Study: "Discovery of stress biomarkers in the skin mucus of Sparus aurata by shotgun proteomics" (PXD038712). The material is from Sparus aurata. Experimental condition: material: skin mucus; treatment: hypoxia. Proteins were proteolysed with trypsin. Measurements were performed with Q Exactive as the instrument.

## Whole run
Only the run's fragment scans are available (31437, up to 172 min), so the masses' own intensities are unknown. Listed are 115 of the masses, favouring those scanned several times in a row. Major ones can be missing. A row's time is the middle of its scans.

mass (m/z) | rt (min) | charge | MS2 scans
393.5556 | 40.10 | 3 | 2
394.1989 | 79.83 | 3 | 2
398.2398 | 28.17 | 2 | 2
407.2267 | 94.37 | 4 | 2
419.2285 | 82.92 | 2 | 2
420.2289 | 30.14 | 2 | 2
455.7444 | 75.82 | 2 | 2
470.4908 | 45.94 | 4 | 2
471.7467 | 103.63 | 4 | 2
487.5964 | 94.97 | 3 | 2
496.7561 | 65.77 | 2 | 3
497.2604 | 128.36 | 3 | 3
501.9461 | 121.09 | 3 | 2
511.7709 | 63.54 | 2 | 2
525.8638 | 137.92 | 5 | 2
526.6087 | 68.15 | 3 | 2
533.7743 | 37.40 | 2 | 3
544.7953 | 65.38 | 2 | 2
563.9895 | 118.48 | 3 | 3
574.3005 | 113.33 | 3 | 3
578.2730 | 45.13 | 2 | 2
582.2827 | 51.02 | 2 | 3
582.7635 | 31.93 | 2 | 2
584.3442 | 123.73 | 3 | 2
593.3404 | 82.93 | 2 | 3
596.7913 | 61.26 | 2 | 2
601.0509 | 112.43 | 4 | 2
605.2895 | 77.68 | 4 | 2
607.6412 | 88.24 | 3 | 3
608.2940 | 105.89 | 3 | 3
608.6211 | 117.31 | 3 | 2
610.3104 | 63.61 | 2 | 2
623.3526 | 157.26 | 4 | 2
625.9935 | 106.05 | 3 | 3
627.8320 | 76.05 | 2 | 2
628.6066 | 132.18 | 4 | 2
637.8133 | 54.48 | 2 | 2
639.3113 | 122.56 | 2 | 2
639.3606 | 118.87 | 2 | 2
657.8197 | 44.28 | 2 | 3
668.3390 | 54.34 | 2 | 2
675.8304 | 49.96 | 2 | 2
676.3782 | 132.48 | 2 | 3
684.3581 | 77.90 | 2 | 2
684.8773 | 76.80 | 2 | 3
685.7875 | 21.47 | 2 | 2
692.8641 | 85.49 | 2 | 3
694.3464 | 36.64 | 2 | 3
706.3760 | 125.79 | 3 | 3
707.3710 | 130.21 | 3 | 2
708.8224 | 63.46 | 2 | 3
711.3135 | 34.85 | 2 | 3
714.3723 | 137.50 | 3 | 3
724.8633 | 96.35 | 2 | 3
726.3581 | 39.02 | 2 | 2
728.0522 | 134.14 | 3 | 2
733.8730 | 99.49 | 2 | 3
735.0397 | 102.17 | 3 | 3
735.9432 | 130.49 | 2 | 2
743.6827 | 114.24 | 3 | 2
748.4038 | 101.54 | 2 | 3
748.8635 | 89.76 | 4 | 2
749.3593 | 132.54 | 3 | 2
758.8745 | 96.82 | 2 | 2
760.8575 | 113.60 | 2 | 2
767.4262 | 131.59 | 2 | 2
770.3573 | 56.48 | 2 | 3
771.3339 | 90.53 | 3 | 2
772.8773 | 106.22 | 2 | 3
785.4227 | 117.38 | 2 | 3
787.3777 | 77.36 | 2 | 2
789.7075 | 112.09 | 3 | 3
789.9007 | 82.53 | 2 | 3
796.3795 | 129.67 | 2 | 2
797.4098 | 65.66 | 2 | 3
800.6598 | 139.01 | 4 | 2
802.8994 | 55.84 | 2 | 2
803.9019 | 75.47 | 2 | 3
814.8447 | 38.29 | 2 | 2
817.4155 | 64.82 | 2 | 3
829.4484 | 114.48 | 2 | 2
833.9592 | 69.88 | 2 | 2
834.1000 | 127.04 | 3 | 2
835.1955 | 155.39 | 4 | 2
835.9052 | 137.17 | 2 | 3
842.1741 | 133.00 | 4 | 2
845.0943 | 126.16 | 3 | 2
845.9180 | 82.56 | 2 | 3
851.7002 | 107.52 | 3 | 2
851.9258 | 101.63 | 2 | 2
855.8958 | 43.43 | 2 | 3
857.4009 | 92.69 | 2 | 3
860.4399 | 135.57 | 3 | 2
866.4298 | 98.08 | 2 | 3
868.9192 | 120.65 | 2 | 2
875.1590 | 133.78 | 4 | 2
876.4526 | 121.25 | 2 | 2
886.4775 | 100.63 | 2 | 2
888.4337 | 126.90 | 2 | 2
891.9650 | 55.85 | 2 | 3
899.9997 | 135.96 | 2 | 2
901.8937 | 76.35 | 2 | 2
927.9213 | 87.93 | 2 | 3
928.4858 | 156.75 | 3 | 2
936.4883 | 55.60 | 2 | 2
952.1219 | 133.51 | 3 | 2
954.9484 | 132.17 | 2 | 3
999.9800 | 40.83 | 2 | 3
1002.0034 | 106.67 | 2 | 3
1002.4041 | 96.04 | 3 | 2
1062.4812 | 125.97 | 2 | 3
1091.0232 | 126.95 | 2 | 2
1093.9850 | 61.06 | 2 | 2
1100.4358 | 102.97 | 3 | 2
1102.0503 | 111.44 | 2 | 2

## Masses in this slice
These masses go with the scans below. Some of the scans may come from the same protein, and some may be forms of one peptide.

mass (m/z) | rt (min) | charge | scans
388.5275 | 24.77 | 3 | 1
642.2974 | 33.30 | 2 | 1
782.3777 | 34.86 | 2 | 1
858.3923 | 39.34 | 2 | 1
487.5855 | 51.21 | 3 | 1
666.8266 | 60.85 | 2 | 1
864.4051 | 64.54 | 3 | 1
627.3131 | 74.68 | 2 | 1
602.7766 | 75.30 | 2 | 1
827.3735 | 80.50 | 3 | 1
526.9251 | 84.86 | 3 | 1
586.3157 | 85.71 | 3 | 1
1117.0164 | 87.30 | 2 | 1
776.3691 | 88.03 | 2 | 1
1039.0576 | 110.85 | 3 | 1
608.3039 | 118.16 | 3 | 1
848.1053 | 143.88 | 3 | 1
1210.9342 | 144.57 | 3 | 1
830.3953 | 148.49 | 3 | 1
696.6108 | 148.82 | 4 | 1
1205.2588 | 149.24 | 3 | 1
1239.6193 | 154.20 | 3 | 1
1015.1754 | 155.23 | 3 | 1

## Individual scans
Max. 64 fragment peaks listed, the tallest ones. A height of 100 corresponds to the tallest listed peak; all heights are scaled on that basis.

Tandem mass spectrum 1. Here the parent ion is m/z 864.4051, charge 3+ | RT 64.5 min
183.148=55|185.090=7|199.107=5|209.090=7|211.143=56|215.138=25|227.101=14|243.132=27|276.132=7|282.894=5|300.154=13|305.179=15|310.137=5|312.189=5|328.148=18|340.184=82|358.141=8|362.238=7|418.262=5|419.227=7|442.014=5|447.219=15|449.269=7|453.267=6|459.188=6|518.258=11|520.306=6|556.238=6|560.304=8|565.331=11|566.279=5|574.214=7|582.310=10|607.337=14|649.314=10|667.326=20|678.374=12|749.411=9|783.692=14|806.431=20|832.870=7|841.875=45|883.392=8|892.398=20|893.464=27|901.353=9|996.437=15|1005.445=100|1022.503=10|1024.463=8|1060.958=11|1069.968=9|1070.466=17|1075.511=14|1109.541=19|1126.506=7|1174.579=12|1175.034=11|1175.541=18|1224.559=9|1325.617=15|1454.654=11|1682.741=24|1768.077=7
Sequence: LEPLEPETPMETDSESGAASASSKK
Confidence: 0.99
Assigned peaks:
internal PL-CO	183.148
internal TP	199.107
internal EP-H2O	209.090
internal PL	211.143
a2	215.138
internal EP	227.101
b2	243.132
internal PET-H2O	310.137
a3	312.189
internal PET	328.148
b3	340.184
internal PME	358.141
y3	362.238
y4	449.269
b4	453.267
internal ETPM	459.188
y5	520.306
internal PETPM	556.238
internal PLEPE	566.279
internal PMETD	574.214
b5	582.310
y6	607.337
internal PLEPET	667.326
y7	678.374
y8	749.411
y23 3+	783.692
y9	806.431
y17-H2O 2+	832.870
y17 2+	841.875
y18-H2O 2+	883.392
y18 2+	892.398
y10	893.464
y20-H2O 2+	996.437
y20 2+	1005.445
y11	1022.503
y21-H2O 2+	1060.958
y21 2+	1069.968
y21 2+ isotope	1070.466
y12	1109.541
y22 2+	1126.506
y23 2+	1175.034
y23 2+ isotope	1175.541
y13	1224.559
y14	1325.617
y15	1454.654
y17	1682.741

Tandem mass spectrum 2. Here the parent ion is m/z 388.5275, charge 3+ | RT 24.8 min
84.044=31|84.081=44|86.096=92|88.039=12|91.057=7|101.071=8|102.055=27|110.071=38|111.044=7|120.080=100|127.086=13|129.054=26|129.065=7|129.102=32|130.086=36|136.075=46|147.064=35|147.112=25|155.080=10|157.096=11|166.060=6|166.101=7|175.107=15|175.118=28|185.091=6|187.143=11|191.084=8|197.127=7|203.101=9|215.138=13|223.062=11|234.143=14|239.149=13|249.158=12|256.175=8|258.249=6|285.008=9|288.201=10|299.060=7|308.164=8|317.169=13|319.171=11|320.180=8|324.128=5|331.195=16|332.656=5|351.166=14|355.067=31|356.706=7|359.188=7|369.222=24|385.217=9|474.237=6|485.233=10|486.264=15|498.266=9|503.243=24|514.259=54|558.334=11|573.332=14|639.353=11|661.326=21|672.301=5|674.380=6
Sequence: VREEFDGPSK
Confidence: 0.99
Assigned peaks:
immonium E-H2O	84.044
immonium K-NH3	84.081
immonium D	88.039
immonium E	102.055
b2-NH3 2+	120.080
y1-H2O	129.102
y1-NH3	130.086
y1	147.112
y3-H2O 2+	157.096
y3 2+	166.101
y2	234.143
b2-NH3	239.149
b2	256.175
y3	331.195
b3	385.217
y5-H2O	485.233
a4	486.264
y5	503.243
b4	514.259
b5	661.326

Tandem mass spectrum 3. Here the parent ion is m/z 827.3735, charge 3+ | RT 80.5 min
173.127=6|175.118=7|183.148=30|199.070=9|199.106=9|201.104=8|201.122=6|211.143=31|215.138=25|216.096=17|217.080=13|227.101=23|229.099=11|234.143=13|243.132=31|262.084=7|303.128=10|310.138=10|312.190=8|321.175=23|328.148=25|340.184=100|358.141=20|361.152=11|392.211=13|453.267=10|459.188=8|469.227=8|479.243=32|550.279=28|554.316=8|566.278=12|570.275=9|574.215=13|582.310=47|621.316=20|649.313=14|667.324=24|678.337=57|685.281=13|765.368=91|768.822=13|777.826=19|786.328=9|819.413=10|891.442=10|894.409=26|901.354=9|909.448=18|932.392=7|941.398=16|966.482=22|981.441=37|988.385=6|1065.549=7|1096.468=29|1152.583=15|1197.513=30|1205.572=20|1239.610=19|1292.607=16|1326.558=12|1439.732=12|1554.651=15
Sequence: LEPLEPETPM[Oxidation]ETDSESGAASASSK at M+1
Confidence: 0.99
Assigned peaks:
internal PL-CO	183.148
internal TD-H2O	199.070
internal TP	199.106
internal PL	211.143
a2	215.138
internal SGA	216.096
internal TD	217.080
internal EP	227.101
y2	234.143
b2	243.132
internal PET-H2O	310.138
a3	312.190
y3	321.175
internal PET	328.148
b3	340.184
y4	392.211
b4	453.267
internal EPLE	469.227
y5	479.243
y6	550.279
a5	554.316
internal PLEPE	566.278
b5	582.310
y7	621.316
internal PLEPET	667.324
y8	678.337
y9	765.368
b8-H2O	891.442
y10	894.409
b8	909.448
y11	981.441
y12	1096.468
y13	1197.513
y14	1326.558

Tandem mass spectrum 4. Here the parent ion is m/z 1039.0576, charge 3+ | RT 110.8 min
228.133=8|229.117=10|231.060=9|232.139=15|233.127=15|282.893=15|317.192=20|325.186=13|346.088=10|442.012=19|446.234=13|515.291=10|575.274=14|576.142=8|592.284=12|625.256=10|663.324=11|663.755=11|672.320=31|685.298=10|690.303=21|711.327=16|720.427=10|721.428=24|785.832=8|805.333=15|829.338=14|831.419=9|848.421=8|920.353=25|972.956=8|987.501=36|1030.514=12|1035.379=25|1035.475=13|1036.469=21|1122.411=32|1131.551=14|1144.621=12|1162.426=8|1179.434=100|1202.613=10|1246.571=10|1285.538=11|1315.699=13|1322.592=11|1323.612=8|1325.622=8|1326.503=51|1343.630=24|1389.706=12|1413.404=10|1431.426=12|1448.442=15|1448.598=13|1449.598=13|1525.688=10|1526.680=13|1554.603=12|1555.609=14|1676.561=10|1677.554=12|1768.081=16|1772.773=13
Sequence: QVENGDDDDDDDDIDLFGSDDDDEEAAR
Confidence: 0.99
Assigned peaks:
b2	228.133
y3	317.192
internal DDD	346.088
y4	446.234
y5	575.274
b6-H2O	625.256
y12 2+	663.755
y6	690.303
y7	805.333
y8	920.353
y9	1035.379
y10	1122.411
y11	1179.434
y12	1326.503
b13-NH3	1431.426
b13	1448.442
y14	1554.603
y14 isotope	1555.609
b15	1676.561
b15 isotope	1677.554

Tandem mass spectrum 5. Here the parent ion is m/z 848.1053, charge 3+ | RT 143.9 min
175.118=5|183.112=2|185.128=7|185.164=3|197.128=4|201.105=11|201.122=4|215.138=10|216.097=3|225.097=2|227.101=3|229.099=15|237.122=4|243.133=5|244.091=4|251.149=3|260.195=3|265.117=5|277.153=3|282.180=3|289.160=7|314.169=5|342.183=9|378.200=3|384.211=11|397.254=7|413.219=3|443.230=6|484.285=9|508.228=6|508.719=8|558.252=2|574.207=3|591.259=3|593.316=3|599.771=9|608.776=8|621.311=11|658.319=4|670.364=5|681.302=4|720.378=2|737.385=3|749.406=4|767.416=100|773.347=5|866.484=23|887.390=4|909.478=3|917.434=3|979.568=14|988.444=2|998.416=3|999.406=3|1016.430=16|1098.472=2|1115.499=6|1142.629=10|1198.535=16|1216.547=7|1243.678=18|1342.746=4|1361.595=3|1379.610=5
Sequence: AIPMLTSQDNEVTYLVPWSHLK
Confidence: 0.99
Assigned peaks:
internal VT-H2O	183.112
b2	185.128
internal VP	197.128
internal PM-CO	201.105
internal VT	201.122
internal LT	215.138
internal SQ	216.097
internal SH	225.097
internal PM	229.099
internal TY-CO	237.122
internal QD	244.091
internal HL	251.149
y2	260.195
internal TY	265.117
internal YL	277.153
b3	282.180
internal IPM	342.183
internal TYL	378.200
y6 2+	384.211
y3	397.254
b4	413.219
internal PMLT	443.230
y4	484.285
internal PWSH	508.228
internal PWSHL	621.311
internal PMLTSQ	658.319
y5	670.364
y6-H2O	749.406
y6	767.416
y7	866.484
y8	979.568
y9	1142.629
y10	1243.678
y11	1342.746

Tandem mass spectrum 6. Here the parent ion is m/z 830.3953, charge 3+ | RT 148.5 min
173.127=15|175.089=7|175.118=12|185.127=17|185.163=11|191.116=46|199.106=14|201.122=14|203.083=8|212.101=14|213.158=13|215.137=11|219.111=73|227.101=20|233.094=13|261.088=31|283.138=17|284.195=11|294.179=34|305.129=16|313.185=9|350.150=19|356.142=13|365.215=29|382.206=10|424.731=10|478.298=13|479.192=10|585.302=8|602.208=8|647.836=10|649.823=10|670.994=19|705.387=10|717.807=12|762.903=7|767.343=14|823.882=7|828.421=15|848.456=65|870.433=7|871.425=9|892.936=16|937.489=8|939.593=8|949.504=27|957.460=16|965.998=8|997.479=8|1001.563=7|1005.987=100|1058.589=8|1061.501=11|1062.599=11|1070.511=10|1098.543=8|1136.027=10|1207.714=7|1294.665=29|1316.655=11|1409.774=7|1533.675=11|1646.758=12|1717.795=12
Sequence: FAMEPEEMDSDVLRDFVIAFK
Confidence: 0.99
Assigned peaks:
internal AM-CO	175.089
internal IA	185.127
internal VL-CO	185.163
a2	191.116
internal EP-CO	199.106
internal AM	203.083
internal VL	213.158
b2	219.111
internal EP	227.101
internal ME-CO	233.094
internal ME	261.088
internal VIA	284.195
y2	294.179
b3	350.150
internal EPE	356.142
y3	365.215
y4	478.298
b4	479.192
internal PEEMD	602.208
y12 2+	705.387
y13 2+	762.903
y14 2+	828.421
y15 2+	892.936
y16 2+	957.460
y17-NH3 2+	997.479
y17 2+	1005.987
y18-H2O 2+	1061.501
y18 2+	1070.511
y19 2+	1136.027
y10	1207.714
y12	1409.774

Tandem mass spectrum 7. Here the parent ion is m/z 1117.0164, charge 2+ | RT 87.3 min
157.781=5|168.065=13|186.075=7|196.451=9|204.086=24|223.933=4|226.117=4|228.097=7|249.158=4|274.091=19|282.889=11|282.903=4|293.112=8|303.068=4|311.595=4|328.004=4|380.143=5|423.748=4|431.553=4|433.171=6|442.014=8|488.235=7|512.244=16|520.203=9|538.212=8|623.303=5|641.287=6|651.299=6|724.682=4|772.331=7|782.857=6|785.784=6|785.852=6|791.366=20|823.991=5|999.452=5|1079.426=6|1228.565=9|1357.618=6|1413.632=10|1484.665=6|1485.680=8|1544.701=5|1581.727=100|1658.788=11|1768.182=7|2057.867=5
Sequence: YESSALPAGQQTNLMEYSSR at M+1
Confidence: 0.99
Assigned peaks:
internal PAG	226.117
b2	293.112
b3	380.143
y4	512.244
b5-H2O	520.203
b5	538.212
a6	623.303
y5	641.287
b6	651.299
y6	772.331
y14-NH3 2+	782.857
y14 2+	791.366
y8	999.452
y10	1228.565
y12	1413.632
y13	1484.665
y13 isotope	1485.680
y14	1581.727

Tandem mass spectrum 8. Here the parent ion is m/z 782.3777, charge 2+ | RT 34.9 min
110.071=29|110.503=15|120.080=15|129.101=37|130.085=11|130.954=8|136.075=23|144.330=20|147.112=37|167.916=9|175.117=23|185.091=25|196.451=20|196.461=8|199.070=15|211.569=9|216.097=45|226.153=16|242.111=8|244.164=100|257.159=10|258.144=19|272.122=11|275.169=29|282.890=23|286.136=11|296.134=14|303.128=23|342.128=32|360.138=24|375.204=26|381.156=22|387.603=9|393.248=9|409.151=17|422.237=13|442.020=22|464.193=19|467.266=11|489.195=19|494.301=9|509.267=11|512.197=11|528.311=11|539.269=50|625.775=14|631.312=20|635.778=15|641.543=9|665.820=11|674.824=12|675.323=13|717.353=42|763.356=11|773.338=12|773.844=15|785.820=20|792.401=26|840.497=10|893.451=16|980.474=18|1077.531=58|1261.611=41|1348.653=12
Sequence: SQSPSPSTSMGTAVAR
Confidence: 0.90
Assigned peaks:
y1	175.117
b2-NH3	199.070
b2	216.097
internal SPS	272.122
internal PST	286.136
b3	303.128
y11 2+	539.269
y13 2+	631.312
y14-H2O 2+	665.820
y14 2+	674.824
y14 2+ isotope	675.323
y8	792.401
y9	893.451
y10	980.474
y11	1077.531
y13	1261.611
y14	1348.653

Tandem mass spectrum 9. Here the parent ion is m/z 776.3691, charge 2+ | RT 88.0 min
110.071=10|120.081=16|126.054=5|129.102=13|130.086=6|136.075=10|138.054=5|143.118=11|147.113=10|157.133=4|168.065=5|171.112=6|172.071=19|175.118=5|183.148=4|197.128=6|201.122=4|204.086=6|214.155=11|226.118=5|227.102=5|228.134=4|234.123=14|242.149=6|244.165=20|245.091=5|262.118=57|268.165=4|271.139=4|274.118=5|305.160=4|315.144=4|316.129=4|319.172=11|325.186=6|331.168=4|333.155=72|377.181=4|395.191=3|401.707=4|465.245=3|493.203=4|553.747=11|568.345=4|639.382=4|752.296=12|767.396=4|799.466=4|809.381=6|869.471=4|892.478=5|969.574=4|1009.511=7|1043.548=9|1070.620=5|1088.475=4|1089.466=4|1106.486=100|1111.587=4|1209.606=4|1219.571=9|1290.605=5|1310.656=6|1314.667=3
Sequence: NFALPSGISAC[Carbamidomethyl]DSGR
Confidence: 0.90
Assigned peaks:
immonium F	120.081
internal GI-CO	143.118
internal GI	171.112
y1	175.118
internal IS	201.122
a2	234.123
b2-NH3	245.091
b2	262.118
a3	305.160
b3-H2O	315.144
b3-NH3	316.129
y3	319.172
b3	333.155
y11 2+	553.747
y7	752.296
y11-H2O	1088.475
y11-NH3	1089.466
y11	1106.486
y12	1219.571
y13	1290.605
Likely co-fragmented peptide: QITSISIGSAEGFNK (2+), giving y1 147.113, b2 242.149, y4 465.245, y8 809.381, y12 1209.606, y13 1310.656

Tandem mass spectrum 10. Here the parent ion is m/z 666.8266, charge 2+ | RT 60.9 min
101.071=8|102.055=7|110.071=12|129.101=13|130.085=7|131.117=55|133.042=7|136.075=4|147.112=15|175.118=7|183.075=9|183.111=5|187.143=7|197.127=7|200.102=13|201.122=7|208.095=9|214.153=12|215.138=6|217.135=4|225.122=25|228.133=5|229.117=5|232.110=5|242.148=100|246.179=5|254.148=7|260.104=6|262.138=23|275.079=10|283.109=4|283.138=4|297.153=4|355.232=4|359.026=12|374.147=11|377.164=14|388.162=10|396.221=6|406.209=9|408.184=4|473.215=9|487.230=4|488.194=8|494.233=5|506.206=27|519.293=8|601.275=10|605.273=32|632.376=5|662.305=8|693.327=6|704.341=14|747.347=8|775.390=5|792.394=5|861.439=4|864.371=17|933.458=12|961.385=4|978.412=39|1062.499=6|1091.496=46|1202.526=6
Sequence: LQINC[Carbamidomethyl]VVEDDK
Confidence: 0.99
Assigned peaks:
immonium Q	101.071
immonium E	102.055
y1-H2O	129.101
y1-NH3	130.085
immonium C(cam)	133.042
y1	147.112
internal VE-CO	201.122
a2	214.153
b2-NH3	225.122
internal IN	228.133
internal VE	229.117
internal C[Carbamidomethyl]V-CO	232.110
b2	242.148
internal C[Carbamidomethyl]V	260.104
y2	262.138
internal NC[Carbamidomethyl]	275.079
b3	355.232
internal NC[Carbamidomethyl]V	374.147
y3	377.164
internal INC[Carbamidomethyl]	388.162
internal NC[Carbamidomethyl]VV	473.215
internal INC[Carbamidomethyl]V	487.230
y4-H2O	488.194
y4	506.206
y10-H2O 2+	601.275
y5	605.273
y6	704.341
y7	864.371
y8-NH3	961.385
y8	978.412
y9	1091.496
y10-NH3	1202.526

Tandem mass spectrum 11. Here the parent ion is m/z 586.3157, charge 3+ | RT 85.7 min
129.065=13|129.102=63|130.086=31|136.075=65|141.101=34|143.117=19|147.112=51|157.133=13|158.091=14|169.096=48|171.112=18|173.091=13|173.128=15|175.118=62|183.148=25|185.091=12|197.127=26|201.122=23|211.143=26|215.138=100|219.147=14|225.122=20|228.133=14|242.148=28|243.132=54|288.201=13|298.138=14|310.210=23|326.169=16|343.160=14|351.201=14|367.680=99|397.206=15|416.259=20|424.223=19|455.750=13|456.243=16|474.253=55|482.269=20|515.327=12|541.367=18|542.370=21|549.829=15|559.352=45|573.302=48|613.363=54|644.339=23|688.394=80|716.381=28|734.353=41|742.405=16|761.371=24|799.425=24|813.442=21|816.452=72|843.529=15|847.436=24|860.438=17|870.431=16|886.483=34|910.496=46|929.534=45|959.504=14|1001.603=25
Sequence: RPLDHDLPAEPELVR
Confidence: 0.99
Assigned peaks:
y1-NH3	158.091
y1	175.118
internal PAE	298.138
internal PLD	326.169
b6 2+	367.680
internal DLPA	397.206
b7 2+	424.223
y8 2+	455.750
b4	482.269
y5	613.363
b6	734.353
y6	742.405
y7	813.442
b7	847.436
y8	910.496
Likely co-fragmented peptide: ELLQESALIR (2+), giving b2 243.132, y2 288.201, y5 559.352, y6 688.394, y7 816.452, y8 929.534

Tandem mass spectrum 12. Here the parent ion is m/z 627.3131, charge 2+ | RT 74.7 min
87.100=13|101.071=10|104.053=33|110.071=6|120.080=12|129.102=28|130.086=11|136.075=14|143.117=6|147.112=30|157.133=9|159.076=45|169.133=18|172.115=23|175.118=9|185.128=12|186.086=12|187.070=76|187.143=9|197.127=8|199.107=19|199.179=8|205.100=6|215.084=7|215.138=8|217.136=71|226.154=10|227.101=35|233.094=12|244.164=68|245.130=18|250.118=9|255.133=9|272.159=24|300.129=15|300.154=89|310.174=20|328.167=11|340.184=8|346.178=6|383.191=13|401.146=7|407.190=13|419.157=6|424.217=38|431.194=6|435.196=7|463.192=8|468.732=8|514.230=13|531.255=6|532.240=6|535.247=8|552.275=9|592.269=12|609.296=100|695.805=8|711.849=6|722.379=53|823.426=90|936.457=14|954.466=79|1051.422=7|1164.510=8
Sequence: DAIMTIGQNYK
Confidence: 0.99
Assigned peaks:
immonium Q	101.071
immonium M	104.053
y1-H2O	129.102
y1-NH3	130.086
immonium Y	136.075
y1	147.112
internal AI-CO	157.133
a2	159.076
internal AI	185.128
internal GQ	186.086
b2	187.070
internal TI-CO	187.143
internal TI-H2O	197.127
internal MT-CO	205.100
internal MT-H2O	215.084
internal TI	215.138
internal IM-CO	217.136
internal MT	233.094
internal IM	245.130
a3	272.159
internal GQN	300.129
b3	300.154
y2	310.174
internal IMT-H2O	328.167
internal IMT	346.178
y3-NH3	407.190
y3	424.217
b4	431.194
internal GQNY	463.192
y8-H2O 2+	468.732
b5-H2O	514.230
b5	532.240
y4-NH3	535.247
y4	552.275
y5-NH3	592.269
y5	609.296
y6	722.379
y7	823.426
y8-H2O	936.457
y8	954.466

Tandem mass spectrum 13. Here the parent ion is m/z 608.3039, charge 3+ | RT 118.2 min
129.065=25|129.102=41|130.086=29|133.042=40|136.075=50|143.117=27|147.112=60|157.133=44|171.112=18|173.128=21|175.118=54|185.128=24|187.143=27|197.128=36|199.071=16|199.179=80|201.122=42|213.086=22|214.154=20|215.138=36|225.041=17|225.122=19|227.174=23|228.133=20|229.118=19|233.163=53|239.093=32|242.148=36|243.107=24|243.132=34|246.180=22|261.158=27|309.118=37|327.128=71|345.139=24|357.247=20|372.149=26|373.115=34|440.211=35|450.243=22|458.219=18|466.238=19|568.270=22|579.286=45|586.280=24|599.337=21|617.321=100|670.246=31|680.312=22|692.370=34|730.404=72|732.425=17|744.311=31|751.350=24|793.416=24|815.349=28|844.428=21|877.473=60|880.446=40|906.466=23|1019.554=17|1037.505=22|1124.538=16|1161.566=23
Sequence: ESQLQLSC[Carbamidomethyl]FINQEVK
Confidence: 0.99
Assigned peaks:
y1-H2O	129.102
y1-NH3	130.086
immonium C(cam)	133.042
y1	147.112
b2-H2O	199.071
y2	246.180
b3-H2O	327.128
b3	345.139
internal NQE	372.149
b4-H2O	440.211
b4	458.219
b5-H2O	568.270
b5	586.280
y5	617.321
y6	730.404
y7	877.473
y8	1037.505
y9	1124.538

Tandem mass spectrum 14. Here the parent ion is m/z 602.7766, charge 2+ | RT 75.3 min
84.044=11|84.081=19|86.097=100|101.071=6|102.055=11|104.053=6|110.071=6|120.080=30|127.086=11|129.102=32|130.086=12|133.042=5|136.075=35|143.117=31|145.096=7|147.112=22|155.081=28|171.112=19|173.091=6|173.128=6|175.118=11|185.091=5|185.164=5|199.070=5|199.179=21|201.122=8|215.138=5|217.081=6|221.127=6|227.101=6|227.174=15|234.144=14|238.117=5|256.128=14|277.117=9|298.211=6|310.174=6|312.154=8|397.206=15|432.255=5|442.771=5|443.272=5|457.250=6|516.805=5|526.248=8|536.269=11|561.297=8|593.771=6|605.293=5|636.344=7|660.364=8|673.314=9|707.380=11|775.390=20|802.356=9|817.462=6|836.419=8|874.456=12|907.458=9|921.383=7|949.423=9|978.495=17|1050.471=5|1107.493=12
Sequence: PGTFEFEYSK
Confidence: 0.99
Assigned peaks:
immonium E-H2O	84.044
immonium K-NH3	84.081
immonium E	102.055
immonium F	120.080
a2	127.086
y1-H2O	129.102
y1-NH3	130.086
immonium Y	136.075
y1	147.112
b2	155.081
y2	234.144
b3-H2O	238.117
b3	256.128
y3	397.206
y4	526.248
precursor-H2O 2+	593.771
y5	673.314
y6	802.356
y7	949.423
y8	1050.471
y9	1107.493

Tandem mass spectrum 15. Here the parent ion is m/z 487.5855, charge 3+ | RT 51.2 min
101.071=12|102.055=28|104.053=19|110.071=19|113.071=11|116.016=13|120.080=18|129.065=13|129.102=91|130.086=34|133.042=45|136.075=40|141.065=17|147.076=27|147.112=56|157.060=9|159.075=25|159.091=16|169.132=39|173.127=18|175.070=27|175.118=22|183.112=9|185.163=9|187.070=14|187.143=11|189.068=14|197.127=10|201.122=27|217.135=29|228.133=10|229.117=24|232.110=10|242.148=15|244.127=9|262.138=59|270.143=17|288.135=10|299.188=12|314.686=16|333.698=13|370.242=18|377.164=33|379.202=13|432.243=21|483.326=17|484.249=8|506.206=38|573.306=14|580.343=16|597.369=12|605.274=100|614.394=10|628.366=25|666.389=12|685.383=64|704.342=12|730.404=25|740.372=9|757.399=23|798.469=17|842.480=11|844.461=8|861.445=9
Compared with scan 10, the neutral mass is about 128.10 Da heavier. Recurring here: scan 10's y1, y2, y3, y4, y5 and y6. Moved by the same mass: that scan's b2 to 370.242 (b3 here), b3 to 483.326 (b4 here).
Sequence: KLQINC[Carbamidomethyl]VVEDDK
Confidence: 0.99
Assigned peaks:
immonium Q	101.071
immonium E	102.055
y1-H2O	129.102
y1-NH3	130.086
immonium C(cam)	133.042
y1	147.112
y2-H2O	244.127
y2	262.138
b5 2+	299.188
b3	370.242
y3	377.164
b6 2+	379.202
b4	483.326
y4	506.206
b5-NH3	580.343
b5	597.369
y5	605.274
y6	704.342
b6-NH3	740.372
b6	757.399

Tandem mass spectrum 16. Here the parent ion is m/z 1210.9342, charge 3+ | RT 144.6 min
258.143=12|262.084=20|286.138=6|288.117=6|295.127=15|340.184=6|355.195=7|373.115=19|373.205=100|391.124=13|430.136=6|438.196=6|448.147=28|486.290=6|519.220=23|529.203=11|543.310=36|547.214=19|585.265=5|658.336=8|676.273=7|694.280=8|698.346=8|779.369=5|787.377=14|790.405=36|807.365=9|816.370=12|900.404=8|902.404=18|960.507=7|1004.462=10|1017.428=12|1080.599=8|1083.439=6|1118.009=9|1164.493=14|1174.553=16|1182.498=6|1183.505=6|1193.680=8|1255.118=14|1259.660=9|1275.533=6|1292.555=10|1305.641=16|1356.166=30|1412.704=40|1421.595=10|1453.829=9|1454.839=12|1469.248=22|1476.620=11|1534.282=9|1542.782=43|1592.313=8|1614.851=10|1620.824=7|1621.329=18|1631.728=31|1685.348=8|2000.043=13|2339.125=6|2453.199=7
Sequence: C[Carbamidomethyl]TEGVFLLTTSPRPVLVEPLEQFDDEDGLPEK
Confidence: 0.99
Assigned peaks:
y2-H2O	258.143
b2	262.084
internal EGV	286.138
internal TEG	288.117
internal EPL	340.184
y3-H2O	355.195
b3-H2O	373.115
y3	373.205
b3	391.124
b4-H2O	430.136
b4	448.147
y4	486.290
a5	519.220
b5-H2O	529.203
y5	543.310
b5	547.214
y6	658.336
b6-H2O	676.273
b6	694.280
a7	779.369
y7	787.377
b7	807.365
y14 2+	816.370
y8	902.404
y9	1017.428
y10	1164.493
y22 2+	1255.118
y11-NH3	1275.533
y11	1292.555
y23 2+	1305.641
y24 2+	1356.166
y25 2+	1412.704
y12	1421.595
y26 2+	1469.248
y27 2+	1542.782
y28 2+	1592.313
y29 2+	1620.824
y29 2+ isotope	1621.329
y14	1631.728
y30 2+	1685.348
b18	2000.043

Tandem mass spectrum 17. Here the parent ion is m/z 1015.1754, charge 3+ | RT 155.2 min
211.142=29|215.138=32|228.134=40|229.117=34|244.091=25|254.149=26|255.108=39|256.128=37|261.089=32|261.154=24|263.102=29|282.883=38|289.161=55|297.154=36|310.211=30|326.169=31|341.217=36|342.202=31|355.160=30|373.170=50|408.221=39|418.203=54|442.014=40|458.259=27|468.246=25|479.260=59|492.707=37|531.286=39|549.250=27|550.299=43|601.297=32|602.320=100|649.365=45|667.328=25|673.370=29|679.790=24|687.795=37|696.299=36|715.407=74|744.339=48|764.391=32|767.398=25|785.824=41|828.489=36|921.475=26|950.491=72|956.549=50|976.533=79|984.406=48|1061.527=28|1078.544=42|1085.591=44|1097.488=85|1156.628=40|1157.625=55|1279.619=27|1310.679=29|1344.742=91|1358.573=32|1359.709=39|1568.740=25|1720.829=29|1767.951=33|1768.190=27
Sequence: VGTDILEEEITKFEDFVQSVDVAAFNK
Confidence: 0.90
Assigned peaks:
y2	261.154
internal DIL	342.202
b4-H2O	355.160
b4	373.170
y3	408.221
b5-H2O	468.246
y4	479.260
y5	550.299
y6	649.365
y7	764.391
y9	950.491
y10-NH3	1061.527
y10	1078.544
y22 2+	1279.619
b12-H2O	1310.679
y14	1568.740

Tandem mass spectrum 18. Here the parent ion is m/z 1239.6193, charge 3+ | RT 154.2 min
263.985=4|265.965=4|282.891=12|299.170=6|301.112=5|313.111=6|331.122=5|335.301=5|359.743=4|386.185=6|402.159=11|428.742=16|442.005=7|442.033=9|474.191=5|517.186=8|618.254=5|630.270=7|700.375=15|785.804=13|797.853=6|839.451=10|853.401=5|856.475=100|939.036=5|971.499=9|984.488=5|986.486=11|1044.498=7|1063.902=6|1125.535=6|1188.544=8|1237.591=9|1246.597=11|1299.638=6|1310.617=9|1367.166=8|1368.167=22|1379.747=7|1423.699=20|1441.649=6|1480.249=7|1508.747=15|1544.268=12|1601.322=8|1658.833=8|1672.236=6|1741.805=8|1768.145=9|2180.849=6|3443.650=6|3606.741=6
Sequence: DTNADLAGLLLEQIYDNAMITAGLNDDPRPMISR
Confidence: 0.90
Assigned peaks:
internal NAD	301.112
b3-H2O	313.111
b3	331.122
b4	402.159
y7 2+	428.742
b5	517.186
b6	630.270
y7-NH3	839.451
b9-H2O	853.401
y7	856.475
y8	971.499
b10	984.488
y18 2+	986.486
y20 2+	1125.535
y22-NH3 2+	1237.591
y23 2+	1310.617
y24 2+	1367.166
y25 2+	1423.699
y26 2+	1480.249
y27 2+	1508.747
y28 2+	1544.268

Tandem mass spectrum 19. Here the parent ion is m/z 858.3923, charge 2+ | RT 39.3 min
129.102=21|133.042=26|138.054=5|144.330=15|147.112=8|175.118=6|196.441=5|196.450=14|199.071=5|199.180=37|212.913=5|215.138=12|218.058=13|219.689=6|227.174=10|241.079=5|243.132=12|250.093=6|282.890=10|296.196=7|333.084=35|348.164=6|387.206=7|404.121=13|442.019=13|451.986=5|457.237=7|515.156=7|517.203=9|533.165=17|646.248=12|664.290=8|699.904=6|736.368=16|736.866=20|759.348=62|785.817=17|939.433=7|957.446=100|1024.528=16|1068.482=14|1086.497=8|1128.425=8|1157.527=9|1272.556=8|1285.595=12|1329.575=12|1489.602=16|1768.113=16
Sequence: LIC[Carbamidomethyl]GDAEPTPEQEEK
Confidence: 0.99
Assigned peaks:
y1-H2O	129.102
immonium C(cam)	133.042
y1	147.112
a2	199.180
internal C[Carbamidomethyl]G	218.058
b2	227.174
internal C[Carbamidomethyl]GD	333.084
b3	387.206
internal C[Carbamidomethyl]GDA	404.121
b9-H2O	939.433
b9	957.446
y9-H2O	1068.482
y9	1086.497
y10	1157.527
y11	1272.556
y12	1329.575
y13	1489.602

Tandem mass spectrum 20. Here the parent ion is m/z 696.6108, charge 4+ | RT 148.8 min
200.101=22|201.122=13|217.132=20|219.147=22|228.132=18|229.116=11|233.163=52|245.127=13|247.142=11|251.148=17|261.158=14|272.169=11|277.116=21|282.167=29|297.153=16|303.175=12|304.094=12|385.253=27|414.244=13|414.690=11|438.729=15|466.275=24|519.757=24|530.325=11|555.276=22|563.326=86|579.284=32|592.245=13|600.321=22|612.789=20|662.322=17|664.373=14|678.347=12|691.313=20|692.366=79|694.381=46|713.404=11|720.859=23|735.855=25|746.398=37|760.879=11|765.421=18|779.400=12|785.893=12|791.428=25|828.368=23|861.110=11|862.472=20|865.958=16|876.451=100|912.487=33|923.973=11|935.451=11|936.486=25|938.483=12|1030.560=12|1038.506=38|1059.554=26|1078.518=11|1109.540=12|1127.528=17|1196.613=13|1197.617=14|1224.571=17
Sequence: IHEAAGLPFFEVFVDAPLHVC[Carbamidomethyl]EQR at M+2
Confidence: 0.90
Assigned peaks:
internal AAG	200.101
b2	251.148
y2	303.175
y6 2+	414.690
y8 2+	519.757
y9 2+	555.276
b6	579.284
y4	592.245
y10 2+	612.789
y11 2+	662.322
a7	664.373
y5	691.313
b7	692.366
b13-H2O 2+	720.859
y12 2+	735.855
b14 2+	779.400
y6	828.368
b9	936.486
y8	1038.506
y9	1109.540
y10	1224.571

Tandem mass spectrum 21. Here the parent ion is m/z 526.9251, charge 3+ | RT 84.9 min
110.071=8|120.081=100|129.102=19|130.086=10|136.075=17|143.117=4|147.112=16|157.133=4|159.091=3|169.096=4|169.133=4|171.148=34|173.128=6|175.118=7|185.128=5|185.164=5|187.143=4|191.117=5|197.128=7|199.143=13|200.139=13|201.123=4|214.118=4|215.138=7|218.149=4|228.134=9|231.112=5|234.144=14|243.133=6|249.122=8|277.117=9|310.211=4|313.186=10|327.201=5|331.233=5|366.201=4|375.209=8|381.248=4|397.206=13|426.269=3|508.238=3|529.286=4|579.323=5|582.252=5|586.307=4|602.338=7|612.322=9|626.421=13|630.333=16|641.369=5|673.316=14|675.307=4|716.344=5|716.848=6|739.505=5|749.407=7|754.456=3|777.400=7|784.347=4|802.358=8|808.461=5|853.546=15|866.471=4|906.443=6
Relative to scan 14, the neutral mass is about 374.21 Da heavier. Shared peaks include scan 14's y1, y2, y3, y5 and y6. Moved by the same mass: scan 14's b2 to 529.286 (b5 here), b3 to 630.333 (b6 here).
Sequence: FARPGTFEFEYSK
Confidence: 0.99
Assigned peaks:
immonium F	120.081
y1-H2O	129.102
y1-NH3	130.086
immonium Y	136.075
y1	147.112
a2	191.117
internal TF-H2O	231.112
y2	234.144
internal TF	249.122
internal FE	277.117
b3	375.209
y3	397.206
y4-H2O	508.238
b5	529.286
a6	602.338
b6-H2O	612.322
b6	630.333
y5	673.316
y12 2+	716.344
y12 2+ isotope	716.848
a7	749.407
b7	777.400
y6-H2O	784.347
y6	802.358
b8	906.443

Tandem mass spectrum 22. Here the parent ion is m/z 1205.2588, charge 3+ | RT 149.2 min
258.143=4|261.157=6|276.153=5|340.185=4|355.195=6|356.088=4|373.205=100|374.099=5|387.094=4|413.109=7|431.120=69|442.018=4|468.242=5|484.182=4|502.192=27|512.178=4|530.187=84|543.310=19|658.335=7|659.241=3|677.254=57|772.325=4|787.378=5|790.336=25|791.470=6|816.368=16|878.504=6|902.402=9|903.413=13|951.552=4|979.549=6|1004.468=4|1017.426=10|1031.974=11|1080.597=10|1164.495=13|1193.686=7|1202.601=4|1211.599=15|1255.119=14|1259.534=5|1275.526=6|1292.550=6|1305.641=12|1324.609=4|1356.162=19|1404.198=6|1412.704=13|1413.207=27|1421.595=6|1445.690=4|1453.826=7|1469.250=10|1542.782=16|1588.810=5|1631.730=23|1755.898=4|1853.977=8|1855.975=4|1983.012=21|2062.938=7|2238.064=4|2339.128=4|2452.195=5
Against scan 16, the neutral mass is about 17.03 Da lighter. Recurring here: that scan's y14, y14 2+, y22 2+, y23 2+, y24 2+, y25 2+, y26 2+ and y27 2+. Moved by the same mass: scan 16's b3 to 374.099, b4 to 431.120, b5 to 530.187, b6 to 677.254, b7 to 790.336.
Sequence: C[Pyro-carbamidomethyl]TEGVFLLTTSPRPVLVEPLEQFDDEDGLPEK
Confidence: 0.70
Assigned peaks:
y2-H2O	258.143
internal FL	261.157
y2	276.153
internal EPL	340.185
y3-H2O	355.195
b3-H2O	356.088
y3	373.205
b3	374.099
b4-H2O	413.109
b4	431.120
internal PLEQ	468.242
a5	502.192
b5-H2O	512.178
b5	530.187
y5	543.310
y6	658.335
b6-H2O	659.241
b6	677.254
b7-H2O	772.325
y7	787.378
b7	790.336
y14 2+	816.368
y8	902.402
b8	903.413
b9	1004.468
y9	1017.426
y10	1164.495
y21-H2O 2+	1202.601
y21 2+	1211.599
y22 2+	1255.119
y11-NH3	1275.526
y11	1292.550
y23 2+	1305.641
y24 2+	1356.162
y25-NH3 2+	1404.198
y25 2+	1412.704
y25 2+ isotope	1413.207
y12	1421.595
b13	1445.690
y26 2+	1469.250
y27 2+	1542.782
y14	1631.730
b17	1853.977
b18	1983.012

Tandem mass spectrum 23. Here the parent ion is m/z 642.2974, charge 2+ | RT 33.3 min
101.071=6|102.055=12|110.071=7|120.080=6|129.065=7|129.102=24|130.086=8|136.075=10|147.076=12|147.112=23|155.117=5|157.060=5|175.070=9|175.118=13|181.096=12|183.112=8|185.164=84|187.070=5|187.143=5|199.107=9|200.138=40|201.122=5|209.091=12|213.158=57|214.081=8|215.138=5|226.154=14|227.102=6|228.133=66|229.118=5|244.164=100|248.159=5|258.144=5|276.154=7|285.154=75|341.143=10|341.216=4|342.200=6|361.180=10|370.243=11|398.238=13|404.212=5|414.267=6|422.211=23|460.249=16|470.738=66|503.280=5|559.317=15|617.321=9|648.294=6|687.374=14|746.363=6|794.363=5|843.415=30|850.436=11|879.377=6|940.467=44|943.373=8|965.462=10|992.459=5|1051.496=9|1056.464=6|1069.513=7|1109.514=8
Sequence: SSGSDYQVVADR
Confidence: 0.90
Assigned peaks:
immonium Q	101.071
immonium Y	136.075
a2	147.076
b2-H2O	157.060
b2	175.070
y1	175.118
b3-H2O	214.081
y3	361.180
y4	460.249
y5	559.317
y6	687.374
y7	850.436
y8	965.462
y10	1109.514
Likely co-fragmented peptide: IVEPPENVQEK (2+), giving y1 147.112, b2 213.158, y2 276.154, b3 342.200, y3 404.212, y4 503.280, y5 617.321, y6 746.363, y7 843.415, y8 940.467, y9 1069.513

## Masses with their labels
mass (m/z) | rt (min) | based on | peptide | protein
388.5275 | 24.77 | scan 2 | VREEFDGPSK | sfpq
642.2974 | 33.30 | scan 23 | SSGSDYQVVADR | NUP35
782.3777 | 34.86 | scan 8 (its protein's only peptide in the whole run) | SQSPSPSTSMGTAVAR | BPTF (rests on one peptide)
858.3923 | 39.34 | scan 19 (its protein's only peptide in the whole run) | LIC[Carbamidomethyl]GDAEPTPEQEEK | MYCBP2 (rests on one peptide)
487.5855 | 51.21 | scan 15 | KLQINC[Carbamidomethyl]VVEDDK | eef1da
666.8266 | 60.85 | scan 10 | LQINC[Carbamidomethyl]VVEDDK | eef1da
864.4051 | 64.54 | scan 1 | LEPLEPETPMETDSESGAASASSKK | USP14
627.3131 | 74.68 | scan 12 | DAIMTIGQNYK | eif4e1c
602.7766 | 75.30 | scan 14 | PGTFEFEYSK | sfpq
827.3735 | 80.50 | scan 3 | LEPLEPETPM[Oxidation]ETDSESGAASASSK at M+1 | USP14
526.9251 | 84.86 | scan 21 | FARPGTFEFEYSK | sfpq
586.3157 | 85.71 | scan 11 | RPLDHDLPAEPELVR | HMGCS1
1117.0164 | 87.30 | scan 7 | YESSALPAGQQTNLMEYSSR at M+1 | TRAP1
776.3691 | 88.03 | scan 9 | NFALPSGISAC[Carbamidomethyl]DSGR | VPS11
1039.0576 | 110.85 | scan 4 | QVENGDDDDDDDDIDLFGSDDDDEEAAR | eef1da
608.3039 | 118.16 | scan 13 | ESQLQLSC[Carbamidomethyl]FINQEVK | USP14
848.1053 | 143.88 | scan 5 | AIPMLTSQDNEVTYLVPWSHLK | NIPSNAP3B
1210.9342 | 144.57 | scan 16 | C[Carbamidomethyl]TEGVFLLTTSPRPVLVEPLEQFDDEDGLPEK | sfpq
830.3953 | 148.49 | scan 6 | FAMEPEEMDSDVLRDFVIAFK | PDIA4
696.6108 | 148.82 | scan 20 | IHEAAGLPFFEVFVDAPLHVC[Carbamidomethyl]EQR at M+2 | PAPSS1
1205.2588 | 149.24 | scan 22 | C[Pyro-carbamidomethyl]TEGVFLLTTSPRPVLVEPLEQFDDEDGLPEK (uncertain) | sfpq, if the peptide is right
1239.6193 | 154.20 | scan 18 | DTNADLAGLLLEQIYDNAMITAGLNDDPRPMISR | TRAP1
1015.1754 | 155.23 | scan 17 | VGTDILEEEITKFEDFVQSVDVAAFNK | eef1da

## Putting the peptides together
- Scans 1, 3 and 13: 3 peptides of Ubiquitin carboxyl-terminal hydrolase (USP14, A0A671Y160). These scans cover residues 215-239 and 269-283 of its 491 residues.
- Scans 2, 14, 16 and 21: 4 peptides of Splicing factor proline/glutamine-rich (sfpq, A0A671YVS8). These scans cover residues 417-448, 466-478 and 663-672 of its 676 residues. Scan 22 may belong here too.
- Scans 4, 10, 15 and 17: 4 peptides of Eukaryotic translation elongation factor 1 delta a (guanine nucleotide exchange protein) (eef1da, A0A671VK19). These scans cover residues 321-348 and 417-455 of its 456 residues.
- Scans 7 and 18: 2 peptides of Heat shock protein 75 kDa, mitochondrial (TRAP1, A0A671Y389). These scans cover residues 505-524 and 694-727 of its 739 residues.